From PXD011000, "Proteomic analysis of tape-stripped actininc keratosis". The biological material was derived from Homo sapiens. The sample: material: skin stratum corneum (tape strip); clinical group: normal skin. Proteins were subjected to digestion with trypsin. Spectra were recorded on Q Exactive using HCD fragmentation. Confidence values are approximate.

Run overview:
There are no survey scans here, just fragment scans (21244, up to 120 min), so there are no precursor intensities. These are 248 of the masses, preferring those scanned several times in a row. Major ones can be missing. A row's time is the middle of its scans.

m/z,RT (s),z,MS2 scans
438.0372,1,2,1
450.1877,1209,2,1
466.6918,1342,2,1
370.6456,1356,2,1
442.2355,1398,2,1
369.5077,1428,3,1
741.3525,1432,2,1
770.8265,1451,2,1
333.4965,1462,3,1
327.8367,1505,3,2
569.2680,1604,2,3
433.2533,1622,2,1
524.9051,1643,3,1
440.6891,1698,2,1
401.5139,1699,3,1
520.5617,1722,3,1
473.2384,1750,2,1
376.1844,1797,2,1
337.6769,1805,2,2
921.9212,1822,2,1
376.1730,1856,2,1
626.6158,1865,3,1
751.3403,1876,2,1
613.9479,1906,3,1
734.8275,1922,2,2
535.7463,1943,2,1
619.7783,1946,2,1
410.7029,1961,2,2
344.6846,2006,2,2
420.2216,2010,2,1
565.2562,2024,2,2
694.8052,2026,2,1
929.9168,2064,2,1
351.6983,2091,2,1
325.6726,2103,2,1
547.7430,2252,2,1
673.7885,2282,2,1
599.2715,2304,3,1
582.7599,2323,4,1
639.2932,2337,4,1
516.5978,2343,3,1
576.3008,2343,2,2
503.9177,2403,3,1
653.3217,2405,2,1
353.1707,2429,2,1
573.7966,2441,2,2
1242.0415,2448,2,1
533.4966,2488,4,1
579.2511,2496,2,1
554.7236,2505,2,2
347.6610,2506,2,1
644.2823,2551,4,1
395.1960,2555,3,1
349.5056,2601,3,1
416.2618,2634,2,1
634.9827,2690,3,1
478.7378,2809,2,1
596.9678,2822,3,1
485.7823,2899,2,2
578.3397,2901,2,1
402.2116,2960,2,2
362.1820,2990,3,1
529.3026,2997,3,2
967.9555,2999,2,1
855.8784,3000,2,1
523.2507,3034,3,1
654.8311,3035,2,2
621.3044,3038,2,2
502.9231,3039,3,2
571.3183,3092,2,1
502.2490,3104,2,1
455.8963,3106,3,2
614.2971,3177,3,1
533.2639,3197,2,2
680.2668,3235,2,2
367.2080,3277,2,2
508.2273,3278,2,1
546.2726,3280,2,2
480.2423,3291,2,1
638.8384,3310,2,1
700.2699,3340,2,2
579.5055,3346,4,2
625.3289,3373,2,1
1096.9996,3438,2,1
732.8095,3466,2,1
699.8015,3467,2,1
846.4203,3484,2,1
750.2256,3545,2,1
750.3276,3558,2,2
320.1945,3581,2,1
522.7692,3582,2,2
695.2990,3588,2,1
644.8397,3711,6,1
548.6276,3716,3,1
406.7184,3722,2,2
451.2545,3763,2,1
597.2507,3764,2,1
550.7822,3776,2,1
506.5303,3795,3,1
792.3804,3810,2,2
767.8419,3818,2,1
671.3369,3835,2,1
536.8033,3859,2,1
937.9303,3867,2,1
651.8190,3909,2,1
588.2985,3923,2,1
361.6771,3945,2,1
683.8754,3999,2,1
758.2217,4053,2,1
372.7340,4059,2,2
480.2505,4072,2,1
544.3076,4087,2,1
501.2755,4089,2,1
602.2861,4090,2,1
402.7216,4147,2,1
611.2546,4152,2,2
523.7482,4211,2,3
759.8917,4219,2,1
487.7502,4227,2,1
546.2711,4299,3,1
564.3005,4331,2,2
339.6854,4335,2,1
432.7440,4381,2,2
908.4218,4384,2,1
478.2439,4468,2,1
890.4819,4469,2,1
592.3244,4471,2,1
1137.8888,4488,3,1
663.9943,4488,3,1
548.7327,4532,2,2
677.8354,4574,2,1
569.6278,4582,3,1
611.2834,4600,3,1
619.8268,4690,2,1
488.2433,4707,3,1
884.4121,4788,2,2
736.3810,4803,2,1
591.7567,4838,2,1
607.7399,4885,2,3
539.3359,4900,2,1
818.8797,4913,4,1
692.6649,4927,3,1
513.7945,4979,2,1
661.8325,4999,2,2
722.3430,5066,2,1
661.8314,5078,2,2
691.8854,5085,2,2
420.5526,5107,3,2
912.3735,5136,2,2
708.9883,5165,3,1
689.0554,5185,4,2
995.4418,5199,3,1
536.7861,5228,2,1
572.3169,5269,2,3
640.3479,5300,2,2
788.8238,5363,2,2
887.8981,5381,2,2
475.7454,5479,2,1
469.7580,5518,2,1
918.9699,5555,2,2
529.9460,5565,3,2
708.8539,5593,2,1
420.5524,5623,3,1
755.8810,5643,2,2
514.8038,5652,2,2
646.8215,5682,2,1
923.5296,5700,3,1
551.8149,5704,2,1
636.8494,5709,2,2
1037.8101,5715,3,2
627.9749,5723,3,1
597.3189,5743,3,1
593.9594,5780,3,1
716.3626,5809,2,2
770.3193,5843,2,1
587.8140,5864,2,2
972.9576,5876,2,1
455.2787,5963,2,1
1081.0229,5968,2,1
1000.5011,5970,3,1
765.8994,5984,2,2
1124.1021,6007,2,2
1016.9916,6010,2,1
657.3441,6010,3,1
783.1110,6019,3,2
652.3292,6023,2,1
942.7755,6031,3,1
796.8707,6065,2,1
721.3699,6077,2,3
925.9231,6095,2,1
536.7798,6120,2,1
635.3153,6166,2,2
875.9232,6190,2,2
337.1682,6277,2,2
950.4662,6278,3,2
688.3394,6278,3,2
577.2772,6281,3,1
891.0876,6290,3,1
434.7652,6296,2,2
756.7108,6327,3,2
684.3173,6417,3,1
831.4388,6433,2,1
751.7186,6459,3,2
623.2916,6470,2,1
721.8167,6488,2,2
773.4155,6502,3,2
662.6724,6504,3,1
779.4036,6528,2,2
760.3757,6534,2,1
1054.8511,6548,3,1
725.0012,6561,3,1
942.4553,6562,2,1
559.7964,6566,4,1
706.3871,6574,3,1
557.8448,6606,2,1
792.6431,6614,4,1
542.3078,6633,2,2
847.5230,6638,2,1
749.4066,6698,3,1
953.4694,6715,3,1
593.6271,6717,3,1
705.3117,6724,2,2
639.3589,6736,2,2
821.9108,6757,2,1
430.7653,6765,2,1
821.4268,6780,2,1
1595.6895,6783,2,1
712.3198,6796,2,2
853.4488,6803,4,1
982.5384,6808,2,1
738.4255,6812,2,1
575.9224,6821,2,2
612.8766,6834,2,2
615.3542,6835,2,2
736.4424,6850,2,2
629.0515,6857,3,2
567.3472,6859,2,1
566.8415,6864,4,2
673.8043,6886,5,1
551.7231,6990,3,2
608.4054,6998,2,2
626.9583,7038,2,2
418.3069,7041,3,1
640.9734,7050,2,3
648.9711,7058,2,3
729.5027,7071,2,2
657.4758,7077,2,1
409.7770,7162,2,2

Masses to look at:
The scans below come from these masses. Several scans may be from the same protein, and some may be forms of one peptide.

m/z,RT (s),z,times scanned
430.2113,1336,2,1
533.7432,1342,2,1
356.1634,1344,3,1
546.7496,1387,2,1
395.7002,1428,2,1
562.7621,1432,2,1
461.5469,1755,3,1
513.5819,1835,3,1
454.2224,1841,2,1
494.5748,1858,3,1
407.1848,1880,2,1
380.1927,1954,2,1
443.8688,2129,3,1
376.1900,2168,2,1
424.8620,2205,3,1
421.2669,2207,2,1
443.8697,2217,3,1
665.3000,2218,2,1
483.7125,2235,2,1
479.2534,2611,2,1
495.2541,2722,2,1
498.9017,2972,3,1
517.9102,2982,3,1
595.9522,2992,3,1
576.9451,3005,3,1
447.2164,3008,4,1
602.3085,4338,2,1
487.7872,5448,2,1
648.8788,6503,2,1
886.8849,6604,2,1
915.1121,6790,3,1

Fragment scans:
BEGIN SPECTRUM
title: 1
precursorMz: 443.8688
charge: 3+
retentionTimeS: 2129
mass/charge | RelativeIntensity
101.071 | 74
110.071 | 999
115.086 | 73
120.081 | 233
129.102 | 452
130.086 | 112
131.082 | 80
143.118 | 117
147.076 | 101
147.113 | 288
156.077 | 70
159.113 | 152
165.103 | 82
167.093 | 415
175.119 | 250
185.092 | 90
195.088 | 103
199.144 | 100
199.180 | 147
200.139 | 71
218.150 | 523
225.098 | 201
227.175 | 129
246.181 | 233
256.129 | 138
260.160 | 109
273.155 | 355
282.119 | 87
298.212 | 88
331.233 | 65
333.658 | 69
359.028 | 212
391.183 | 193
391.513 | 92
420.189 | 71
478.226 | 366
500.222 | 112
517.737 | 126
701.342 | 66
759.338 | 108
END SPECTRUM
Peak annotations:
immonium H	110.07
y4	478.23
y1	175.12
immonium F	120.08
y8 2+	517.74
internal-SHFQ	500.22
y6	759.34
a2	131.08
immonium Q	101.07
y10 3+	420.19
Candidate: ASHFQSH[Carbamidomethyl]SSER [40%]; or HGSGSGQSSGFGHK [10%]; or something unlisted [50%]
The evidence is split between these peptides.

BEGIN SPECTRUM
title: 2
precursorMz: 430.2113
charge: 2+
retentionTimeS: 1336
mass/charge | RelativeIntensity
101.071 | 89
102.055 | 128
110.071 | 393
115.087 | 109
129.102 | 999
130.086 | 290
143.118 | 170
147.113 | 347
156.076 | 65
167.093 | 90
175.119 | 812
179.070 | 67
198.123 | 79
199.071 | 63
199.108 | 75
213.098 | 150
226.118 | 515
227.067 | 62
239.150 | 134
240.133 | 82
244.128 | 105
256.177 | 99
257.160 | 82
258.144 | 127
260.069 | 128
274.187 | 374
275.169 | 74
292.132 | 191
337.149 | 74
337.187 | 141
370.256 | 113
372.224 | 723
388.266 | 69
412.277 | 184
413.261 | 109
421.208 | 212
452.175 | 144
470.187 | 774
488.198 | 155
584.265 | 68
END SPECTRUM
Peak annotations:
y1-H2O	129.10
b4-H2O	470.19
y3	372.22
y1	147.11
y1-NH3	130.09
precursor-H2O 2+	421.21
b4	488.20
a1	102.06
y2-NH3	258.14
y4 2+	244.13
immonium Q	101.07
y2-H2O	257.16
y2	275.17
b2-H2O	227.07
Candidate: EDKDPQK [98%]

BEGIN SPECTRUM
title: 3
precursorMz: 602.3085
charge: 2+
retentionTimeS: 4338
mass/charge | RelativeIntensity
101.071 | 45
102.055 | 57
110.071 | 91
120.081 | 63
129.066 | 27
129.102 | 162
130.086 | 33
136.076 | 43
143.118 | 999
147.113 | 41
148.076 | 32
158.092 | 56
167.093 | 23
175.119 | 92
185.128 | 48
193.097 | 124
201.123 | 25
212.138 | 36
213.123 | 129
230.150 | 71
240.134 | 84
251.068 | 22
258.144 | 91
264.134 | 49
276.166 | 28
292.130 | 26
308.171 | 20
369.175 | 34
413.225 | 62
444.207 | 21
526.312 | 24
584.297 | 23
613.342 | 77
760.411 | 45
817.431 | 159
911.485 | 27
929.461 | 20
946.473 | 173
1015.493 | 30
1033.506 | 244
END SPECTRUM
Peak annotations:
a1	143.12
y9	1033.51
y8	946.47
y7	817.43
y1	175.12
immonium H	110.07
b2	258.14
b2-H2O	240.13
y5	613.34
a2	230.15
immonium F	120.08
y3	413.23
immonium E	102.06
y1-NH3	158.09
y6	760.41
b3-H2O	369.18
y9-H2O	1015.49
y2	276.17
internal-GFS	292.13
internal-SI	201.12
y4	526.31
b4	444.21
Candidate: [Carbamidomethyl]-LSEGFSIHTR [85%]; or something unlisted [15%]

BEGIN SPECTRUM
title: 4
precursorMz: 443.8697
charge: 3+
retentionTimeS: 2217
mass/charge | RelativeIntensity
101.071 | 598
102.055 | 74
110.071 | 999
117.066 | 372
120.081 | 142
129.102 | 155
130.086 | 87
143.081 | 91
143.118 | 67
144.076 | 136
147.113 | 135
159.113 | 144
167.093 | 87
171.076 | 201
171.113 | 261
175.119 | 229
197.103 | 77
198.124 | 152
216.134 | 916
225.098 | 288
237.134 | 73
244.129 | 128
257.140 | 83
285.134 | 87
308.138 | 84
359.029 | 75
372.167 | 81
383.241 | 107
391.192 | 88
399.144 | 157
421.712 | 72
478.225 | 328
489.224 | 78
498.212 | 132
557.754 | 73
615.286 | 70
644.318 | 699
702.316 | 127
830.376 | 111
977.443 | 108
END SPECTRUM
Peak annotations:
immonium H	110.07
a1	101.07
y4	478.23
y1	175.12
immonium F	120.08
y6	702.32
y7	830.38
y8	977.44
y3	391.19
internal-SHF	372.17
y8 2+	489.22
immonium E	102.06
y9 2+	557.75
y5	615.29
Candidate: [Carbamidomethyl]-ASHFQSHSSER [45%]; or ASH[Carbamidomethyl]FQSHSSER [10%]; or something unlisted [45%]
The doubt is over which residue is modified.

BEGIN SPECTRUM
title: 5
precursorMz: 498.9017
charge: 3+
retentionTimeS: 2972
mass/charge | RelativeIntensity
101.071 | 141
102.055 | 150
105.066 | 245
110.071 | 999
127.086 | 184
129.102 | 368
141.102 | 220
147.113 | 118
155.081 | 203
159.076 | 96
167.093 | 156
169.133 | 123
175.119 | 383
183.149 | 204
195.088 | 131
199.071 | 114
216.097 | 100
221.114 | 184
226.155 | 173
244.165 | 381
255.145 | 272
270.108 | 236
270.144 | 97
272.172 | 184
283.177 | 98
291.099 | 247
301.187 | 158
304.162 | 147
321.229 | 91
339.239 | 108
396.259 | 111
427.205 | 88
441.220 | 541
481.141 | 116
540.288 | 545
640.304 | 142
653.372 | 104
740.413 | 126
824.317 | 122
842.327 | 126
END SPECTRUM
Peak annotations:
immonium H	110.07
y4	540.29
y3	441.22
y1	175.12
y3 2+	221.11
internal-HG-CO	167.09
immonium E	102.06
y2	304.16
y11 2+	640.30
immonium Q	101.07
internal-HG	195.09
b8	842.33
b8-H2O	824.32
b2-NH3	199.07
y5	653.37
b2	216.10
y11 3+	427.21
Candidate: SQHGESESIVHER [99%]

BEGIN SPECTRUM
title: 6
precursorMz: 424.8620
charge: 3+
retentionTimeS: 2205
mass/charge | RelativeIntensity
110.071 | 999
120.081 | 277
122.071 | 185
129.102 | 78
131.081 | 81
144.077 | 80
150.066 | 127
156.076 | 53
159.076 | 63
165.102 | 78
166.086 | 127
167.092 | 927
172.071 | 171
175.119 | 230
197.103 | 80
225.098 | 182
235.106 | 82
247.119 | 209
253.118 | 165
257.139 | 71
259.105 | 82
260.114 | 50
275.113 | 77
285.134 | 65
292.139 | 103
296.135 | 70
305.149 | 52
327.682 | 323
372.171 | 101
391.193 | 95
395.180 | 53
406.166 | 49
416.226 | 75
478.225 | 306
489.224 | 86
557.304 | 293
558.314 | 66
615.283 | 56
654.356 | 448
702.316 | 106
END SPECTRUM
Peak annotations:
immonium H	110.07
y4	478.23
immonium F	120.08
y1	175.12
y6	702.32
y9 3+	372.17
y3	391.19
y8 2+	489.22
a2	131.08
b3	296.14
b2	159.08
y5	615.28
Candidate: ASHFQSHSSER [99%]

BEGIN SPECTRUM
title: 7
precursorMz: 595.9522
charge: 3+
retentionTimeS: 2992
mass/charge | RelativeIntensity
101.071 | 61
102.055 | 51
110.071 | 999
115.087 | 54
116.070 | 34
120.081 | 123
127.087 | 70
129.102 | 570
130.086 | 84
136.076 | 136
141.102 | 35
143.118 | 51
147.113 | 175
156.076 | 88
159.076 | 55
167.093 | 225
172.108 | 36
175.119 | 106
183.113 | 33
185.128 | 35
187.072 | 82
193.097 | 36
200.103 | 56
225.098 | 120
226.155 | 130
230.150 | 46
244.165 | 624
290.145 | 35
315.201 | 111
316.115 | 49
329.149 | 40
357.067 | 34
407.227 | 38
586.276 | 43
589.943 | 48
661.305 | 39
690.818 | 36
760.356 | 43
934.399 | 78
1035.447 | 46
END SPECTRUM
Peak annotations:
immonium H	110.07
y2	244.17
y1-H2O	129.10
y1	147.11
immonium Y	136.08
y2-H2O	226.16
b2	225.10
y1-NH3	130.09
immonium Q	101.07
internal-QA	200.10
immonium E	102.06
precursor-H2O 3+	589.94
b5	661.31
y3	407.23
internal-QA-CO	172.11
Candidate: HSEH[Carbamidomethyl]IHTQAGSHYPK [20%]; or HSE[Carbamidomethyl]HIHTQAGSHYPK [5%]; or something unlisted [75%]
The doubt is over which residue is modified.

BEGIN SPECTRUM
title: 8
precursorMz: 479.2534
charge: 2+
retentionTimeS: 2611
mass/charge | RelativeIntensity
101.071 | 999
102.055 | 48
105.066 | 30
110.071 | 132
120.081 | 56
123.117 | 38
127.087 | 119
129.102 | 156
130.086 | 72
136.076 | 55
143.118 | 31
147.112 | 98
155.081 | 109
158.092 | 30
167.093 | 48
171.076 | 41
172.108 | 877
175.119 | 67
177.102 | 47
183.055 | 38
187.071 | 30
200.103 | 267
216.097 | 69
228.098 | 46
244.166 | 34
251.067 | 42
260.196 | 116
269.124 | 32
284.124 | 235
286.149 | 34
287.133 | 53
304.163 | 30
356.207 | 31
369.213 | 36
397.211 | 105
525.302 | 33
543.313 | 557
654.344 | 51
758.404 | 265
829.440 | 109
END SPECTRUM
Peak annotations:
a1	101.07
a2	172.11
y5	543.31
b2	200.10
y7	758.40
internal-PGE	284.12
y1-H2O	129.10
internal-PG-CO	127.09
y2	260.20
y8	829.44
internal-PG	155.08
y1	147.11
y1-NH3	130.09
internal-SQ	216.10
b3	287.13
y6-NH3	654.34
immonium E	102.06
y5-H2O	525.30
b3-H2O	269.12
internal-GE	187.07
Candidate: [Carbamidomethyl]-AASQPGELK [85%]; or something unlisted [15%]

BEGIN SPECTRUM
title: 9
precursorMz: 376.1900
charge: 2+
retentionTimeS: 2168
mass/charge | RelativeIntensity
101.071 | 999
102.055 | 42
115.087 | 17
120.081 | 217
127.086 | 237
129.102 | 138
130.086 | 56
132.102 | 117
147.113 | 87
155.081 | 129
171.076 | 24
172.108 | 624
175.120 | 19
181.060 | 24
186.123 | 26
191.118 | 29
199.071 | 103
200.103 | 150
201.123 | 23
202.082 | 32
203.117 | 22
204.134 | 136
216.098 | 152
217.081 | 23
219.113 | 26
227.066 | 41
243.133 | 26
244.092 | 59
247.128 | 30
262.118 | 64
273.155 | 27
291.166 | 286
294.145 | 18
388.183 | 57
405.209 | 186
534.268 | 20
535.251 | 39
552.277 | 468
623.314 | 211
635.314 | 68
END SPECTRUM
Peak annotations:
a1	101.07
a2	172.11
y5	552.28
y3	291.17
immonium F	120.08
y6	623.31
y4	405.21
b2	200.10
y1-H2O	129.10
y2	204.13
y1	147.11
internal-FN	262.12
y4-NH3	388.18
y1-NH3	130.09
y5-NH3	535.25
internal-NS	202.08
internal-AF-CO	191.12
y3-H2O	273.16
internal-AF	219.11
y2-H2O	186.12
y5-H2O	534.27
Candidate: [Carbamidomethyl]-AAFNSGK [85%]; or something unlisted [15%]

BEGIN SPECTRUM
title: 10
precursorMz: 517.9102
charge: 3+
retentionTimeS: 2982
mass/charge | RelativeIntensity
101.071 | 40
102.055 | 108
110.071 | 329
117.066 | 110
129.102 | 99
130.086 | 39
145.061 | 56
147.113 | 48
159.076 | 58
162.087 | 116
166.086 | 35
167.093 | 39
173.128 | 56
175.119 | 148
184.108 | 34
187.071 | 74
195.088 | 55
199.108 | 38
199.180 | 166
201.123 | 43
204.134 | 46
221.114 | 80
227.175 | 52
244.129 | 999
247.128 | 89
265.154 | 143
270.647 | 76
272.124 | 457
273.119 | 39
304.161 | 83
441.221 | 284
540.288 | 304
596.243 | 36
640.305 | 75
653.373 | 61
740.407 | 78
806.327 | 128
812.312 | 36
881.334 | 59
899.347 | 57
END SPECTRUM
Compared with scan 5, the neutral mass is about 57.03 Da heavier. Recurring here: that scan's y1, y2, y3, y3 2+, y4, y5 and y11 2+. Moved by the same mass: scan 5's b2 to 273.12, b8 to 899.35.
Peak annotations:
immonium H	110.07
y4	540.29
y3	441.22
y1	175.12
a1	117.07
immonium E	102.06
y2	304.16
y3 2+	221.11
y6	740.41
y4 2+	270.65
y11 2+	640.31
y5	653.37
b8-H2O	881.33
b8	899.35
b1	145.06
immonium Q	101.07
b2	273.12
b5	596.24
b7	812.31
Candidate: [Carbamidomethyl]-SQHGESESIVHER [85%]; or something unlisted [15%]

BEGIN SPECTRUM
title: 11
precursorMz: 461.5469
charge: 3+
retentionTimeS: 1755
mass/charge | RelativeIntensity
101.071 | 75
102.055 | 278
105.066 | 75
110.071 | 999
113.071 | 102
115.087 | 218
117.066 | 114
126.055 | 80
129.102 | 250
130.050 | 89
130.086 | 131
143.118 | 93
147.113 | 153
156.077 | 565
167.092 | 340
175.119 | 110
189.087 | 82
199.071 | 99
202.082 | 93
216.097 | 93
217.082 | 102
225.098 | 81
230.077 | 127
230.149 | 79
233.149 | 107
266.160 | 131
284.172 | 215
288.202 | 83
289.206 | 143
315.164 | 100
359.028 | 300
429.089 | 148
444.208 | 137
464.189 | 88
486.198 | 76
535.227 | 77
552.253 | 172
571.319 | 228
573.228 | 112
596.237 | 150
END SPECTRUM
Peak annotations:
immonium H	110.07
immonium E	102.06
y1-H2O	129.10
y5	571.32
y2	284.17
y1	147.11
b5	596.24
y2-H2O	266.16
y1-NH3	130.09
b2-NH3	199.07
b2	216.10
b4-H2O 2+	225.10
immonium Q	101.07
Candidate: SQH[Carbamidomethyl]GESESTVHK [25%]; or SQHGE[Carbamidomethyl]SESTVHK [5%]; or something unlisted [70%]
The doubt is over which residue is modified.

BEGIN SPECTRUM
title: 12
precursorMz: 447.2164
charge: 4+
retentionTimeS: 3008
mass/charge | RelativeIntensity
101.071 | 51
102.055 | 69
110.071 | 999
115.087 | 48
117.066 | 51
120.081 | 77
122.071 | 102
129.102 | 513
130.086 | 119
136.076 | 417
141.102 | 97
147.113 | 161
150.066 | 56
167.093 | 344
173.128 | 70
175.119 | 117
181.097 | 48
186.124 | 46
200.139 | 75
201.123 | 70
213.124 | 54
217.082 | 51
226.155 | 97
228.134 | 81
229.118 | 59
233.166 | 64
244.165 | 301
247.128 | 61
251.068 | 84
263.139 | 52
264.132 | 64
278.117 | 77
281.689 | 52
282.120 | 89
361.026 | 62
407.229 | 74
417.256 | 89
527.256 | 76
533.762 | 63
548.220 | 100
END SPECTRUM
Peak annotations:
immonium H	110.07
y1-H2O	129.10
immonium Y	136.08
a1	167.09
y2	244.17
y1	147.11
y1-NH3	130.09
b4	548.22
y2-H2O	226.16
b2	282.12
y4-NH3	527.26
y3	407.23
immonium E	102.06
y4-NH3 2+	264.13
internal-SE	217.08
immonium Q	101.07
Candidate: H[Carbamidomethyl]SEHIHTQAGSHYPK [20%]; or [Carbamidomethyl]-HSEHIHTQAGSHYPK [15%]; or something unlisted [65%]
The doubt is over which residue is modified.

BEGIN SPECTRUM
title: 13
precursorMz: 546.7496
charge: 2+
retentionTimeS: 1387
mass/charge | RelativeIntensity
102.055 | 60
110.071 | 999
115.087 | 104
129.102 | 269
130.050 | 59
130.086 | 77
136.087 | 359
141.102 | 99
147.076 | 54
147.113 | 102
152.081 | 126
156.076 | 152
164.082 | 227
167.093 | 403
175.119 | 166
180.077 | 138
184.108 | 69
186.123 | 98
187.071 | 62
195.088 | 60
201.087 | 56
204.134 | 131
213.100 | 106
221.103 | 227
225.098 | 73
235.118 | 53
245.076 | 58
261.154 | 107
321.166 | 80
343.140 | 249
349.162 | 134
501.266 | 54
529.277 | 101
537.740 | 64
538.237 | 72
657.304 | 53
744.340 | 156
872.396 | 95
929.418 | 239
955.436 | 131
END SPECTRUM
Peak annotations:
immonium H	110.07
internal-GH-CO	167.09
a1	136.09
y10	929.42
b1	164.08
b2	221.10
y1	175.12
y8	744.34
b3	349.16
y9	872.40
a3	321.17
precursor-NH3 2+	538.24
precursor-H2O 2+	537.74
internal-GH	195.09
y7	657.30
Candidate: [Delta:H(2)C(2)]-HGQSGSSGHGR [85%]; or something unlisted [15%]

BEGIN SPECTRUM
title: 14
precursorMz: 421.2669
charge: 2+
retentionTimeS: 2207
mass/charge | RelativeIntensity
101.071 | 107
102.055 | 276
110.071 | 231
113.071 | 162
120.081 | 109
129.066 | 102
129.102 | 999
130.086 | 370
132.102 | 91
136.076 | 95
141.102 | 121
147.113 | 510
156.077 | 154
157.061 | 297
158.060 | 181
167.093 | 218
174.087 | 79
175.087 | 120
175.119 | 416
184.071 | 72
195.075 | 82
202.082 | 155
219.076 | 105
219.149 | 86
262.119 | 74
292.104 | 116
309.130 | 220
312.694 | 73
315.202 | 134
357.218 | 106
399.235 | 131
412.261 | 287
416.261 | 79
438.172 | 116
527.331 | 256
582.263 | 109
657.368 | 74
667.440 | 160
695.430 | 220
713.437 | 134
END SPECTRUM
Peak annotations:
y1-H2O	129.10
y1	147.11
y1-NH3	130.09
precursor-H2O 2+	412.26
immonium E	102.06
b4	527.33
y3	315.20
b3	399.24
b5 2+	312.69
Candidate: RLEKPAK [95%]

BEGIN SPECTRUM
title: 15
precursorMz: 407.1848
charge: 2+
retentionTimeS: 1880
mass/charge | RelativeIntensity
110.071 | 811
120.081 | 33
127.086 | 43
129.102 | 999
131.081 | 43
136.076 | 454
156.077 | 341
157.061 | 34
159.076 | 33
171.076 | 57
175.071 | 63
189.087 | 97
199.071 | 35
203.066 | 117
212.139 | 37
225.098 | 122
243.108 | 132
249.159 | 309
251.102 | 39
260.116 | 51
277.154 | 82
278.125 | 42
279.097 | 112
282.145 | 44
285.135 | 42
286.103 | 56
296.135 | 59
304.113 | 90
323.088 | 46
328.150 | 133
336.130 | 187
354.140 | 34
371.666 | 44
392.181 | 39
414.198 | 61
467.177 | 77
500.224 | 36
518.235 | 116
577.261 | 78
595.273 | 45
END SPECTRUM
Compared with scan 6, this peptide measures about 459.21 Da lighter. Recurring here: that scan's b2 and b3. Moved by the same mass: scan 6's y5 to 156.08 (y1 here), y6 to 243.11 (y2 here).
Peak annotations:
immonium H	110.07
y1	156.08
y5 2+	328.15
y2	243.11
y2-H2O	225.10
y4	518.24
b3	296.14
y6 2+	371.67
a2	131.08
b3-H2O	278.13
y4-H2O	500.22
y3-NH3	354.14
immonium F	120.08
b2	159.08
Candidate: ASHFQSH [98%]

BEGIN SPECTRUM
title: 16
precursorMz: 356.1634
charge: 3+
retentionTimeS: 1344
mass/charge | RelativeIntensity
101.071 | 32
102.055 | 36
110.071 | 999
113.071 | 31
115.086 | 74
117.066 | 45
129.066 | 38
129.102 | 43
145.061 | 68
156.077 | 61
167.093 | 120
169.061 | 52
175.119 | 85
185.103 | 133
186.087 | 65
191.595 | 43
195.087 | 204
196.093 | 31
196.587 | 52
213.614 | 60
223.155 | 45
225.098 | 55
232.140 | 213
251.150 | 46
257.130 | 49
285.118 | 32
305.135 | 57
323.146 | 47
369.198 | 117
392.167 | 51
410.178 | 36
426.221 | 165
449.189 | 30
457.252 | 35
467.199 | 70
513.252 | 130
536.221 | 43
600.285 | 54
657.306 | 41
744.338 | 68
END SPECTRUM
Relative to scan 13, this peptide measures about 26.02 Da lighter. Shared peaks include scan 13's y1, y7 and y8. Moved by the same mass: that scan's b2 to 195.09, b3 to 323.15.
Peak annotations:
immonium H	110.07
y2	232.14
b2	195.09
y4	426.22
y3 2+	185.10
y5	513.25
a2	167.09
y3	369.20
y1	175.12
b5	467.20
internal-SG	145.06
y8	744.34
internal-GQ	186.09
y4 2+	213.61
b3-H2O	305.14
b5-H2O 2+	225.10
y6	600.29
b4-H2O 2+	196.59
b4-H2O	392.17
y5 2+	257.13
b3	323.15
internal-SG-CO	117.07
b6-H2O	536.22
y7	657.31
b4	410.18
immonium Q	101.07
b2 13C	196.09
b5-H2O	449.19
Candidate: HGQSGSSGHGR [99%]

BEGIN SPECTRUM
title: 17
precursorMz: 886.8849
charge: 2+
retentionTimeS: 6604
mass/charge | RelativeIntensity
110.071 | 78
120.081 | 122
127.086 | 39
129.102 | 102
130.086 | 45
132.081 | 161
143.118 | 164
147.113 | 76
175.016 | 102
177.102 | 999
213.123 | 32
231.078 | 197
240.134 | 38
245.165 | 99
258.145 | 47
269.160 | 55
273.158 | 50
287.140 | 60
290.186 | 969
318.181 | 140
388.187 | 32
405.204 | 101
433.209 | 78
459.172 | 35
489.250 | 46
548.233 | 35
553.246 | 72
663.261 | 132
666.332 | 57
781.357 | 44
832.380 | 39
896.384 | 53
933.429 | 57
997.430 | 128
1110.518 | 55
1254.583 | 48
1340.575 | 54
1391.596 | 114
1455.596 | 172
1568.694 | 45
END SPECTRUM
Peak annotations:
a1	177.10
a2	290.19
y12	1455.60
b2	318.18
b5	663.26
y8	997.43
immonium F	120.08
y12-CH4SO	1391.60
y1-H2O	129.10
b3	433.21
y1	147.11
y4	553.25
y5	666.33
y8-CH4SO	933.43
y9	1110.52
y11	1340.58
y7	896.38
y4-CH4SO	489.25
y1-NH3	130.09
y13	1568.69
y6	781.36
y7-CH4SO	832.38
b4	548.23
internal-LDDD	459.17
Candidate: [Carbamidomethyl]-FLDDDLTDDIM[Oxidation]C[Carbamidomethyl]VK [85%]; or something unlisted [15%]

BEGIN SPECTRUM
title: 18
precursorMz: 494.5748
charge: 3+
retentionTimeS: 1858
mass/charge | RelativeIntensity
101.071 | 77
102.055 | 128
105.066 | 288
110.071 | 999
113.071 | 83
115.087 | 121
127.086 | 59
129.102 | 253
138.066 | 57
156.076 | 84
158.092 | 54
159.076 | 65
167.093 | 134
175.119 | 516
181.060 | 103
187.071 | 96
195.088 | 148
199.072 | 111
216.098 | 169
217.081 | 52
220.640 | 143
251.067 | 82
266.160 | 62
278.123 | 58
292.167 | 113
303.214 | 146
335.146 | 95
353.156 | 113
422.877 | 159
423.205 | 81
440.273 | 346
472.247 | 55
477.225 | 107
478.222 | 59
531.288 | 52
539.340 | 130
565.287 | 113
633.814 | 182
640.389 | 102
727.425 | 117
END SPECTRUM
Peak annotations:
immonium H	110.07
y1	175.12
y3	440.27
y11 2+	633.81
b2	216.10
y11 3+	422.88
internal-HG	195.09
y2	303.21
y3 2+	220.64
internal-HG-CO	167.09
y4	539.34
immonium E	102.06
y6	727.43
b3	353.16
y10 2+	565.29
b2-NH3	199.07
y5	640.39
internal-GE	187.07
b3-H2O	335.15
immonium Q	101.07
internal-GE-CO	159.08
internal-HK	266.16
y8 2+	472.25
y1-NH3	158.09
internal-ES	217.08
Candidate: SQHGESESTVHKR [99%]

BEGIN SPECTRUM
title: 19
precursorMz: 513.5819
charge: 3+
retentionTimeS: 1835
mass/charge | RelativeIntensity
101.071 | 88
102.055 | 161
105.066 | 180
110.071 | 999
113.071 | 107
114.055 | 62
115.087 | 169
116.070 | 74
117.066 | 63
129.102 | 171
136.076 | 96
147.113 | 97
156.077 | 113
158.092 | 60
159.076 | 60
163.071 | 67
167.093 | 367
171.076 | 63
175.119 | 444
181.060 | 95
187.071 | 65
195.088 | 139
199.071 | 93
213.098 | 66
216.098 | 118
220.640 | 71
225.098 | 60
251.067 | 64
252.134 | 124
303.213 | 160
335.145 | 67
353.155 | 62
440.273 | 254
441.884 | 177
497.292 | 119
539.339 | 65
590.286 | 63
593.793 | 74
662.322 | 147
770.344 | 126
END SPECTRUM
Peak annotations:
immonium H	110.07
y1	175.12
internal-HG-CO	167.09
y3	440.27
y11 3+	441.88
immonium E	102.06
y2	303.21
y11 2+	662.32
internal-HG	195.09
b2	216.10
b2-NH3	199.07
immonium Q	101.07
y10 2+	593.79
y3 2+	220.64
b3-H2O	335.15
y4	539.34
b3	353.16
y1-NH3	158.09
Candidate: SQHGE[Carbamidomethyl]SESTVHKR [35%]; or SQHGESE[Carbamidomethyl]STVHKR [35%]; or something unlisted [30%]
The doubt is over which residue is modified.

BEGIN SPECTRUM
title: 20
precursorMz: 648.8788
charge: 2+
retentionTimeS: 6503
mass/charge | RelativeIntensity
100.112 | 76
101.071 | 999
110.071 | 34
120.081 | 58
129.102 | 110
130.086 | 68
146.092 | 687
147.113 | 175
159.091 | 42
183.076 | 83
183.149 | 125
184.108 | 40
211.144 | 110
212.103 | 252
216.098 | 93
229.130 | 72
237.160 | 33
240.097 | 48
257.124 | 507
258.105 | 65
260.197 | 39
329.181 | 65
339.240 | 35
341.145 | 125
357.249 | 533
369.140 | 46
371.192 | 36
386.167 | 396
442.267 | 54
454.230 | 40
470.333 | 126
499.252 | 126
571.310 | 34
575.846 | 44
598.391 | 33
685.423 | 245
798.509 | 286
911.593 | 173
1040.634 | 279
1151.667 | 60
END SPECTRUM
Peak annotations:
a1	101.07
y3	357.25
b2	257.12
b3	386.17
y7	798.51
y9	1040.63
y6	685.42
y1	147.11
y8	911.59
y4	470.33
b4	499.25
internal-LP-CO	183.15
y1-H2O	129.10
internal-LP	211.14
internal-SQ	216.10
a2	229.13
y1-NH3	130.09
internal-LSQ	329.18
y10-NH3	1151.67
internal-ILSQ	442.27
b2-NH3	240.10
b3-NH3	369.14
y10-H2O 2+	575.85
y2	260.20
internal-QEI	371.19
y3-H2O	339.24
y5	598.39
Candidate: [Carbamidomethyl]-AQEILSQLPIK [75%]; or something unlisted [25%]

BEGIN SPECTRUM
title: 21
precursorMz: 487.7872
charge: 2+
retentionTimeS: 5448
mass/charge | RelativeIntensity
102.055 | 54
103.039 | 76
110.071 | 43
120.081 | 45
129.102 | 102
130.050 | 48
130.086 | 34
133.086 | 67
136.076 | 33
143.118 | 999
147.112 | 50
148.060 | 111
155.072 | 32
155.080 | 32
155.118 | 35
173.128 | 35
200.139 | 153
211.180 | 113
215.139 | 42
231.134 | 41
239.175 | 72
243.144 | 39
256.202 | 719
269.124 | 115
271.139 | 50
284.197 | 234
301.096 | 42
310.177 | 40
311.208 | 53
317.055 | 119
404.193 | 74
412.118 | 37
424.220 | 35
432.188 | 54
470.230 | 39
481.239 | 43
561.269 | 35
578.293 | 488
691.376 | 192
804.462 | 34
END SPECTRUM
Peak annotations:
a1	143.12
a2	256.20
y5	578.29
b2	284.20
y6	691.38
internal-PGN	269.12
y1-H2O	129.10
internal-PGNY	432.19
y1	147.11
y4	481.24
y2	310.18
y3	424.22
y5-NH3	561.27
y7	804.46
y1-NH3	130.09
immonium Y	136.08
internal-PG	155.08
Candidate: [Carbamidomethyl]-LLIPGNYK [85%]; or something unlisted [15%]

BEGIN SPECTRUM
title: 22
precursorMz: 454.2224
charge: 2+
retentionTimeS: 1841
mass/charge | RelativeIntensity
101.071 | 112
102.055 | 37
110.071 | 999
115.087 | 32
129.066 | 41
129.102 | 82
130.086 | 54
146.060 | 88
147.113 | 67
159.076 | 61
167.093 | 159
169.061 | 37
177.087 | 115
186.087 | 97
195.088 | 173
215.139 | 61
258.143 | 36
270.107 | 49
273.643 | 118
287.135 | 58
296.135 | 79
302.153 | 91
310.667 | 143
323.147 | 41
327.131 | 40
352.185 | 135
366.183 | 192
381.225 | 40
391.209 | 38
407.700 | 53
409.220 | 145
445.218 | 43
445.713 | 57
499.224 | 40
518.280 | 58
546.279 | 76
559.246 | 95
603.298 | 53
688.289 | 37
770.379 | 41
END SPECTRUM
Peak annotations:
immonium H	110.07
b7 2+	366.18
b2	195.09
a2	167.09
b4	409.22
b5 2+	273.64
y2	177.09
immonium Q	101.07
internal-GQ	186.09
b6 2+	302.15
b3	296.14
b5	546.28
internal-TI	215.14
y2-H2O	159.08
a5	518.28
y3-H2O	287.14
precursor-NH3 2+	445.71
b6	603.30
b8-H2O 2+	407.70
precursor-H2O 2+	445.22
y8	770.38
internal-HGQ	323.15
a4	381.23
y5	499.22
b4-H2O	391.21
Candidate: HGTIHGQTG [99%]

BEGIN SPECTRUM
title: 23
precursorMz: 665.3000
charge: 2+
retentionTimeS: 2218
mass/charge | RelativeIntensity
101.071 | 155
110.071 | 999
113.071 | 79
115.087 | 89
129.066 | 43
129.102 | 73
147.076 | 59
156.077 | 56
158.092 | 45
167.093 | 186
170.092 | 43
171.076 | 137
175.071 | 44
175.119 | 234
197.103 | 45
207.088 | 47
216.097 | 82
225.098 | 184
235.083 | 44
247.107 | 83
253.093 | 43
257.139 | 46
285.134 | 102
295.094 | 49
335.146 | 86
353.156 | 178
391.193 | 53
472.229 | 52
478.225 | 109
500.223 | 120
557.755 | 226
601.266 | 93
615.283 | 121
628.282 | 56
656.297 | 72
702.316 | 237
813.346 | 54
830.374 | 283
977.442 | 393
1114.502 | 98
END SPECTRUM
Compared with scan 6, the neutral mass is about 57.02 Da heavier. Shared peaks include that scan's y1, y3, y4, y5 and y6. Shifted by that mass: scan 6's b2 to 216.10, b3 to 353.16.
Peak annotations:
immonium H	110.07
y8	977.44
y7	830.37
y6	702.32
y1	175.12
y9 2+	557.76
internal-SH	225.10
b3	353.16
a1	101.07
y5	615.28
b4	500.22
y4	478.23
internal-HF	285.13
y9	1114.50
y10 2+	601.27
b3-H2O	335.15
b2	216.10
precursor-H2O 2+	656.30
internal-SS-CO	147.08
b5	628.28
y7-NH3	813.35
y3	391.19
a4	472.23
internal-SH-H2O	207.09
internal-HF-CO	257.14
internal-SH-CO	197.10
y1-NH3	158.09
internal-SS	175.07
b1	129.07
Candidate: [Carbamidomethyl]-ASHFQSHSSER [90%]

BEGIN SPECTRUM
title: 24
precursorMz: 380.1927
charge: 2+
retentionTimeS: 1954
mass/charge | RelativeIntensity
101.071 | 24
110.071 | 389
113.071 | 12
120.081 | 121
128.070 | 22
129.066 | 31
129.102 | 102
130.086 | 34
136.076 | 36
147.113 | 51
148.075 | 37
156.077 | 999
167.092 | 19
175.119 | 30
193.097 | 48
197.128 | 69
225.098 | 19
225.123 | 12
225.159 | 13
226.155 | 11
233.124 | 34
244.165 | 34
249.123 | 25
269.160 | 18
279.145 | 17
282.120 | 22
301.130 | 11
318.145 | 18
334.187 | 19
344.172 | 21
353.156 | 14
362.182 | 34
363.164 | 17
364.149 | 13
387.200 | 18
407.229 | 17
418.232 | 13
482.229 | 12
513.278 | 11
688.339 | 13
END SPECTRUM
Peak annotations:
immonium H	110.07
y1-H2O	129.10
y1	147.11
immonium Y	136.08
y1-NH3	130.09
y2	244.17
b2	129.07
a2	101.07
internal-GSH	282.12
y3	407.23
b4	353.16
y6	688.34
y2-H2O	226.16
Candidate: AGSHYPK [75%]; or something unlisted [25%]

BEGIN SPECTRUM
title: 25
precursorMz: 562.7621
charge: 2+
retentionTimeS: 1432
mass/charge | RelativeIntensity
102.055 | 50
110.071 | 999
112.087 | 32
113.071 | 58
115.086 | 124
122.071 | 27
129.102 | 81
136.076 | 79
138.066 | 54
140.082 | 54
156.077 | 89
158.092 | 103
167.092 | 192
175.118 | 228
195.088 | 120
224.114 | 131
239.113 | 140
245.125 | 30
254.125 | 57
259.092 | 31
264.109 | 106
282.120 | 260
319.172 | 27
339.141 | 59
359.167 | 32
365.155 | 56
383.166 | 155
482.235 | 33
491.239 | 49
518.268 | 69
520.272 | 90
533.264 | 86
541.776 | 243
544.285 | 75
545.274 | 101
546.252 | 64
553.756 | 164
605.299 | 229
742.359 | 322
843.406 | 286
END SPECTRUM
Peak annotations:
immonium H	110.07
y7	742.36
y8	843.41
b3	282.12
y6	605.30
y1	175.12
internal-GH-CO	167.09
precursor-H2O 2+	553.76
b4	383.17
internal-HT	239.11
internal-GH	195.09
b3-H2O	264.11
y1-NH3	158.09
y5	518.27
a3	254.13
b4-H2O	365.16
immonium R-NH3	112.09
y2-NH3	245.13
y3	319.17
Candidate: SGHTHSQAGSR [99%]

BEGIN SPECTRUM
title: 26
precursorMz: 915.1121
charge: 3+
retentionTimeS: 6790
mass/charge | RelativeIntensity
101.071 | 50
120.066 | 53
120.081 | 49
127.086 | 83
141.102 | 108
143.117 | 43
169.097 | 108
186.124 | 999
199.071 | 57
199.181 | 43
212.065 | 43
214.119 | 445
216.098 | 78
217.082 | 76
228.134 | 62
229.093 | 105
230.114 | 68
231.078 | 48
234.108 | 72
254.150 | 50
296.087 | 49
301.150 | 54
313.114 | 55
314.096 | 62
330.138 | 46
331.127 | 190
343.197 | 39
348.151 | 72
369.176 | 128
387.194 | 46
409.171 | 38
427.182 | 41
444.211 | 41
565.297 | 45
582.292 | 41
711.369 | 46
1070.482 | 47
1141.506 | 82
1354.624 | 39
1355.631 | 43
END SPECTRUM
Peak annotations: no ion series assigned
Candidate: none found

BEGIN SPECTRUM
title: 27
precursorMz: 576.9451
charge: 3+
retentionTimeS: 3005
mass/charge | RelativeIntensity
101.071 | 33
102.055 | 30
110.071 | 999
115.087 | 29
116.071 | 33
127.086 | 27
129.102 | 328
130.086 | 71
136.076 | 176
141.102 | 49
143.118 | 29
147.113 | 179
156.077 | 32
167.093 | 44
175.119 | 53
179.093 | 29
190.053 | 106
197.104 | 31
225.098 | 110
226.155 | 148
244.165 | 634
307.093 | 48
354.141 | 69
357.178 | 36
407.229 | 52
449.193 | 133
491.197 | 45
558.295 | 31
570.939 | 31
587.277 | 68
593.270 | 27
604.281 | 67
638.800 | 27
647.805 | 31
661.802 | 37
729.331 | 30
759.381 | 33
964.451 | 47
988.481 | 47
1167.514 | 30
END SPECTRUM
Peak annotations:
immonium H	110.07
y2	244.17
y1-H2O	129.10
y1	147.11
immonium Y	136.08
y2-H2O	226.16
b2	225.10
y1-NH3	130.09
b3	354.14
b5	604.28
y3	407.23
y9	988.48
b4	491.20
b12 2+	661.80
immonium Q	101.07
y7	759.38
precursor-H2O 3+	570.94
a2	197.10
b11-H2O	1167.51
immonium E	102.06
b11 2+	593.27
Candidate: HSEHIHTQAGSHYPK [99%]

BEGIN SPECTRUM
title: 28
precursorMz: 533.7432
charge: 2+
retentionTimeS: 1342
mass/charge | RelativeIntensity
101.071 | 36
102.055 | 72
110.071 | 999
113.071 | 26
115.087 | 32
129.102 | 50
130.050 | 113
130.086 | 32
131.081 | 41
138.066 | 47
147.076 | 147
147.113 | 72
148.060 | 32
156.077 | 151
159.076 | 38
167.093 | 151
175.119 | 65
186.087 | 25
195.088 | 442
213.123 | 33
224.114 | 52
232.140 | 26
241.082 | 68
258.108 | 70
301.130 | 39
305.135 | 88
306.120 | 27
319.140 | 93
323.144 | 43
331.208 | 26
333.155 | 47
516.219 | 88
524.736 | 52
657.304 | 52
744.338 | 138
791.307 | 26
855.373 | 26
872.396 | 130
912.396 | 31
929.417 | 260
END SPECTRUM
Same neutral mass as scan 16, at another charge and at about the same time. Shared peaks include scan 16's b2, b3, y1, y2, y7 and y8.
Peak annotations:
immonium H	110.07
b2	195.09
y10	929.42
a2	167.09
y8	744.34
y9	872.40
b3-H2O	305.14
y1	175.12
y7	657.30
precursor-H2O 2+	524.74
b3	323.14
immonium Q	101.07
y10-NH3	912.40
b3-NH3	306.12
y9-NH3	855.37
y2	232.14
internal-GQ	186.09
Candidate: HGQSGSSGHGR [99%]

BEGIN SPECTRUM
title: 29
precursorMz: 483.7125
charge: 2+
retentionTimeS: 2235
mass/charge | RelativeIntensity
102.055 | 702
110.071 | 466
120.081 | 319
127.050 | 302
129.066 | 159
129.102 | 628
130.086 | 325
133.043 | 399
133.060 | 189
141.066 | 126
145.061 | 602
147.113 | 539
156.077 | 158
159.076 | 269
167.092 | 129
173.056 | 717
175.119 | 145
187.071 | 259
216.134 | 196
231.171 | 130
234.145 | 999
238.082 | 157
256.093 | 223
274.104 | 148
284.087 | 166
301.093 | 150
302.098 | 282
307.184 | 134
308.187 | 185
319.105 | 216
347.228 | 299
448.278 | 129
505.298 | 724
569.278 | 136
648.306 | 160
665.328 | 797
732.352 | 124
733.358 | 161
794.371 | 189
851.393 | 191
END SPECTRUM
Peak annotations:
y2	234.15
y6	665.33
y5	505.30
b2	173.06
immonium E	102.06
y1-H2O	129.10
a2	145.06
y1	147.11
immonium C(cam)	133.04
y1-NH3	130.09
y3	347.23
b3	302.10
internal-GT	159.08
internal-GE	187.07
internal-C[Carbamidomethyl]GT	319.11
y2-H2O	216.13
y8	851.39
y7	794.37
b3-H2O	284.09
y6-NH3	648.31
a3	274.10
y4	448.28
internal-GT-H2O	141.07
Candidate: DGEC[Carbamidomethyl]GTLSK [99%]

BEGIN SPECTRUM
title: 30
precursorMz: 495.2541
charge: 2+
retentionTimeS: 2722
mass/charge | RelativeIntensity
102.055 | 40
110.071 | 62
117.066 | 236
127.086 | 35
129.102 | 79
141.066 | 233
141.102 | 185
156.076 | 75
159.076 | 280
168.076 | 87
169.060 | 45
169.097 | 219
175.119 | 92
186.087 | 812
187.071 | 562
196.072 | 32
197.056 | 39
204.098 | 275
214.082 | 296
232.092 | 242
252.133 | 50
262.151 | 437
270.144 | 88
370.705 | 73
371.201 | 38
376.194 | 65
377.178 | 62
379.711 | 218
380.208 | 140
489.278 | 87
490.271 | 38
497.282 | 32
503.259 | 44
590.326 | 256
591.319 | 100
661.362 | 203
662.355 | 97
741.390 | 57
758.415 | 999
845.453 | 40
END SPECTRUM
Peak annotations:
y7	758.42
internal-AD	187.07
b2-H2O	214.08
internal-AD-CO	159.08
a2	204.10
y5	590.33
b2	232.09
a1	117.07
internal-PA	169.10
y7 2+	379.71
y6	661.36
internal-PA-CO	141.10
y1	175.12
internal-PAT	270.14
y4	489.28
y7-H2O 2+	370.71
y7-NH3	741.39
internal-PAT-H2O	252.13
y8	845.45
y7-NH3 2+	371.20
Candidate: [Carbamidomethyl]-SSPATADKR [80%]; or something unlisted [20%]

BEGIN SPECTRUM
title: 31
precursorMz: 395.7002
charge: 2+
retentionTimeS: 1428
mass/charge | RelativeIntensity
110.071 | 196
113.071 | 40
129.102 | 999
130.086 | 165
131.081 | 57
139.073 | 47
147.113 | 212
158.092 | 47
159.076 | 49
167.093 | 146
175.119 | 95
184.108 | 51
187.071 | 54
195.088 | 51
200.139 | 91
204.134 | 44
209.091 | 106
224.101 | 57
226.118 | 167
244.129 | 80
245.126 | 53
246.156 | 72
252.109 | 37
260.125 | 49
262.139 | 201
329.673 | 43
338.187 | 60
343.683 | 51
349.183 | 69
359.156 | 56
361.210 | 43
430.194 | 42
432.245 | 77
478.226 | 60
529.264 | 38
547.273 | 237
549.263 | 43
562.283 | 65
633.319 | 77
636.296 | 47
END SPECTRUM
Peak annotations:
y1-H2O	129.10
y5	547.27
y1	147.11
y2	262.14
b2-H2O	226.12
y1-NH3	130.09
b2	244.13
y4	432.25
y6 2+	338.19
b3	359.16
y6-NH3 2+	329.67
y3	361.21
b4	430.19
b5	529.26
Candidate: DKDAVDK [99%]

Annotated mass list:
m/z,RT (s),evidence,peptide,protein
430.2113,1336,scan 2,EDKDPQK,LCN2
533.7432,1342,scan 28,HGQSGSSGHGR,FLG2
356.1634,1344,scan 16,HGQSGSSGHGR,FLG2
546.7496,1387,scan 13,[Delta:H(2)C(2)]-HGQSGSSGHGR,FLG2
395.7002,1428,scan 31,DKDAVDK,S100P
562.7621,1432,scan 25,SGHTHSQAGSR,FLG2
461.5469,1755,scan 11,SQH[Carbamidomethyl]GESESTVHK (only a guess),"FLG2, if the peptide is right"
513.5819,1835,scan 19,SQHGE[Carbamidomethyl]SESTVHKR (only a guess),"FLG2, if the peptide is right"
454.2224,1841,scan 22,HGTIHGQTG,FLG2
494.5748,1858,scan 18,SQHGESESTVHKR,FLG2
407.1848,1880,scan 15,ASHFQSH,FLG2
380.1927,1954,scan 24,AGSHYPK (uncertain),"FLG2, if the peptide is right"
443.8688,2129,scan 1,ASHFQSH[Carbamidomethyl]SSER (only a guess),"FLG2, if the peptide is right"
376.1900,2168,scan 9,[Carbamidomethyl]-AAFNSGK,GAPDH
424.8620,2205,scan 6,ASHFQSHSSER,FLG2
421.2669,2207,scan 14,RLEKPAK,GAPDH
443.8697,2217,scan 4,[Carbamidomethyl]-ASHFQSHSSER (only a guess),"FLG2, if the peptide is right"
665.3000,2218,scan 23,[Carbamidomethyl]-ASHFQSHSSER,FLG2
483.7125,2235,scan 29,DGEC[Carbamidomethyl]GTLSK,FLG2
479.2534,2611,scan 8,[Carbamidomethyl]-AASQPGELK,CPE
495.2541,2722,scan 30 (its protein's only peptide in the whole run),[Carbamidomethyl]-SSPATADKR (uncertain),"SHROOM3, if the peptide is right (rests on one peptide)"
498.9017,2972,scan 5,SQHGESESIVHER,FLG2
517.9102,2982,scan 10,[Carbamidomethyl]-SQHGESESIVHER,FLG2
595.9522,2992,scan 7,HSEH[Carbamidomethyl]IHTQAGSHYPK (only a guess),"FLG2, if the peptide is right"
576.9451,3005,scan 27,HSEHIHTQAGSHYPK,FLG2
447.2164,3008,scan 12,H[Carbamidomethyl]SEHIHTQAGSHYPK (only a guess),"FLG2, if the peptide is right"
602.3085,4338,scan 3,[Carbamidomethyl]-LSEGFSIHTR,PSMB1
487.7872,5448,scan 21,[Carbamidomethyl]-LLIPGNYK,CPE
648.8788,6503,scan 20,[Carbamidomethyl]-AQEILSQLPIK (uncertain),"GLRX, if the peptide is right"
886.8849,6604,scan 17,[Carbamidomethyl]-FLDDDLTDDIM[Oxidation]C[Carbamidomethyl]VK,"LALBA of Bos taurus, a contaminant"
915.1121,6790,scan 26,no label,-

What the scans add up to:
- Scans 5, 6, 10, 13, 15, 16, 18, 22, 23, 25, 27, 28 and 29: 9 peptides of Filaggrin-2 (FLG2, Q5D862). These scans cover residues 22-30, 1288-1302, 1754-1775, 1906-1918, 2197-2218 and 2325-2335 of its 2391 residues. Scans 1, 4, 7, 11, 12, 19 and 24 may belong here too.
- Scans 8 and 21: 2 peptides of Carboxypeptidase E (CPE, P16870). These scans cover residues 165-173 and 413-420 of its 476 residues.
- Scans 9 and 14: 2 peptides of Glyceraldehyde-3-phosphate dehydrogenase (GAPDH, P04406). These scans cover residues 21-27 and 248-254 of its 335 residues.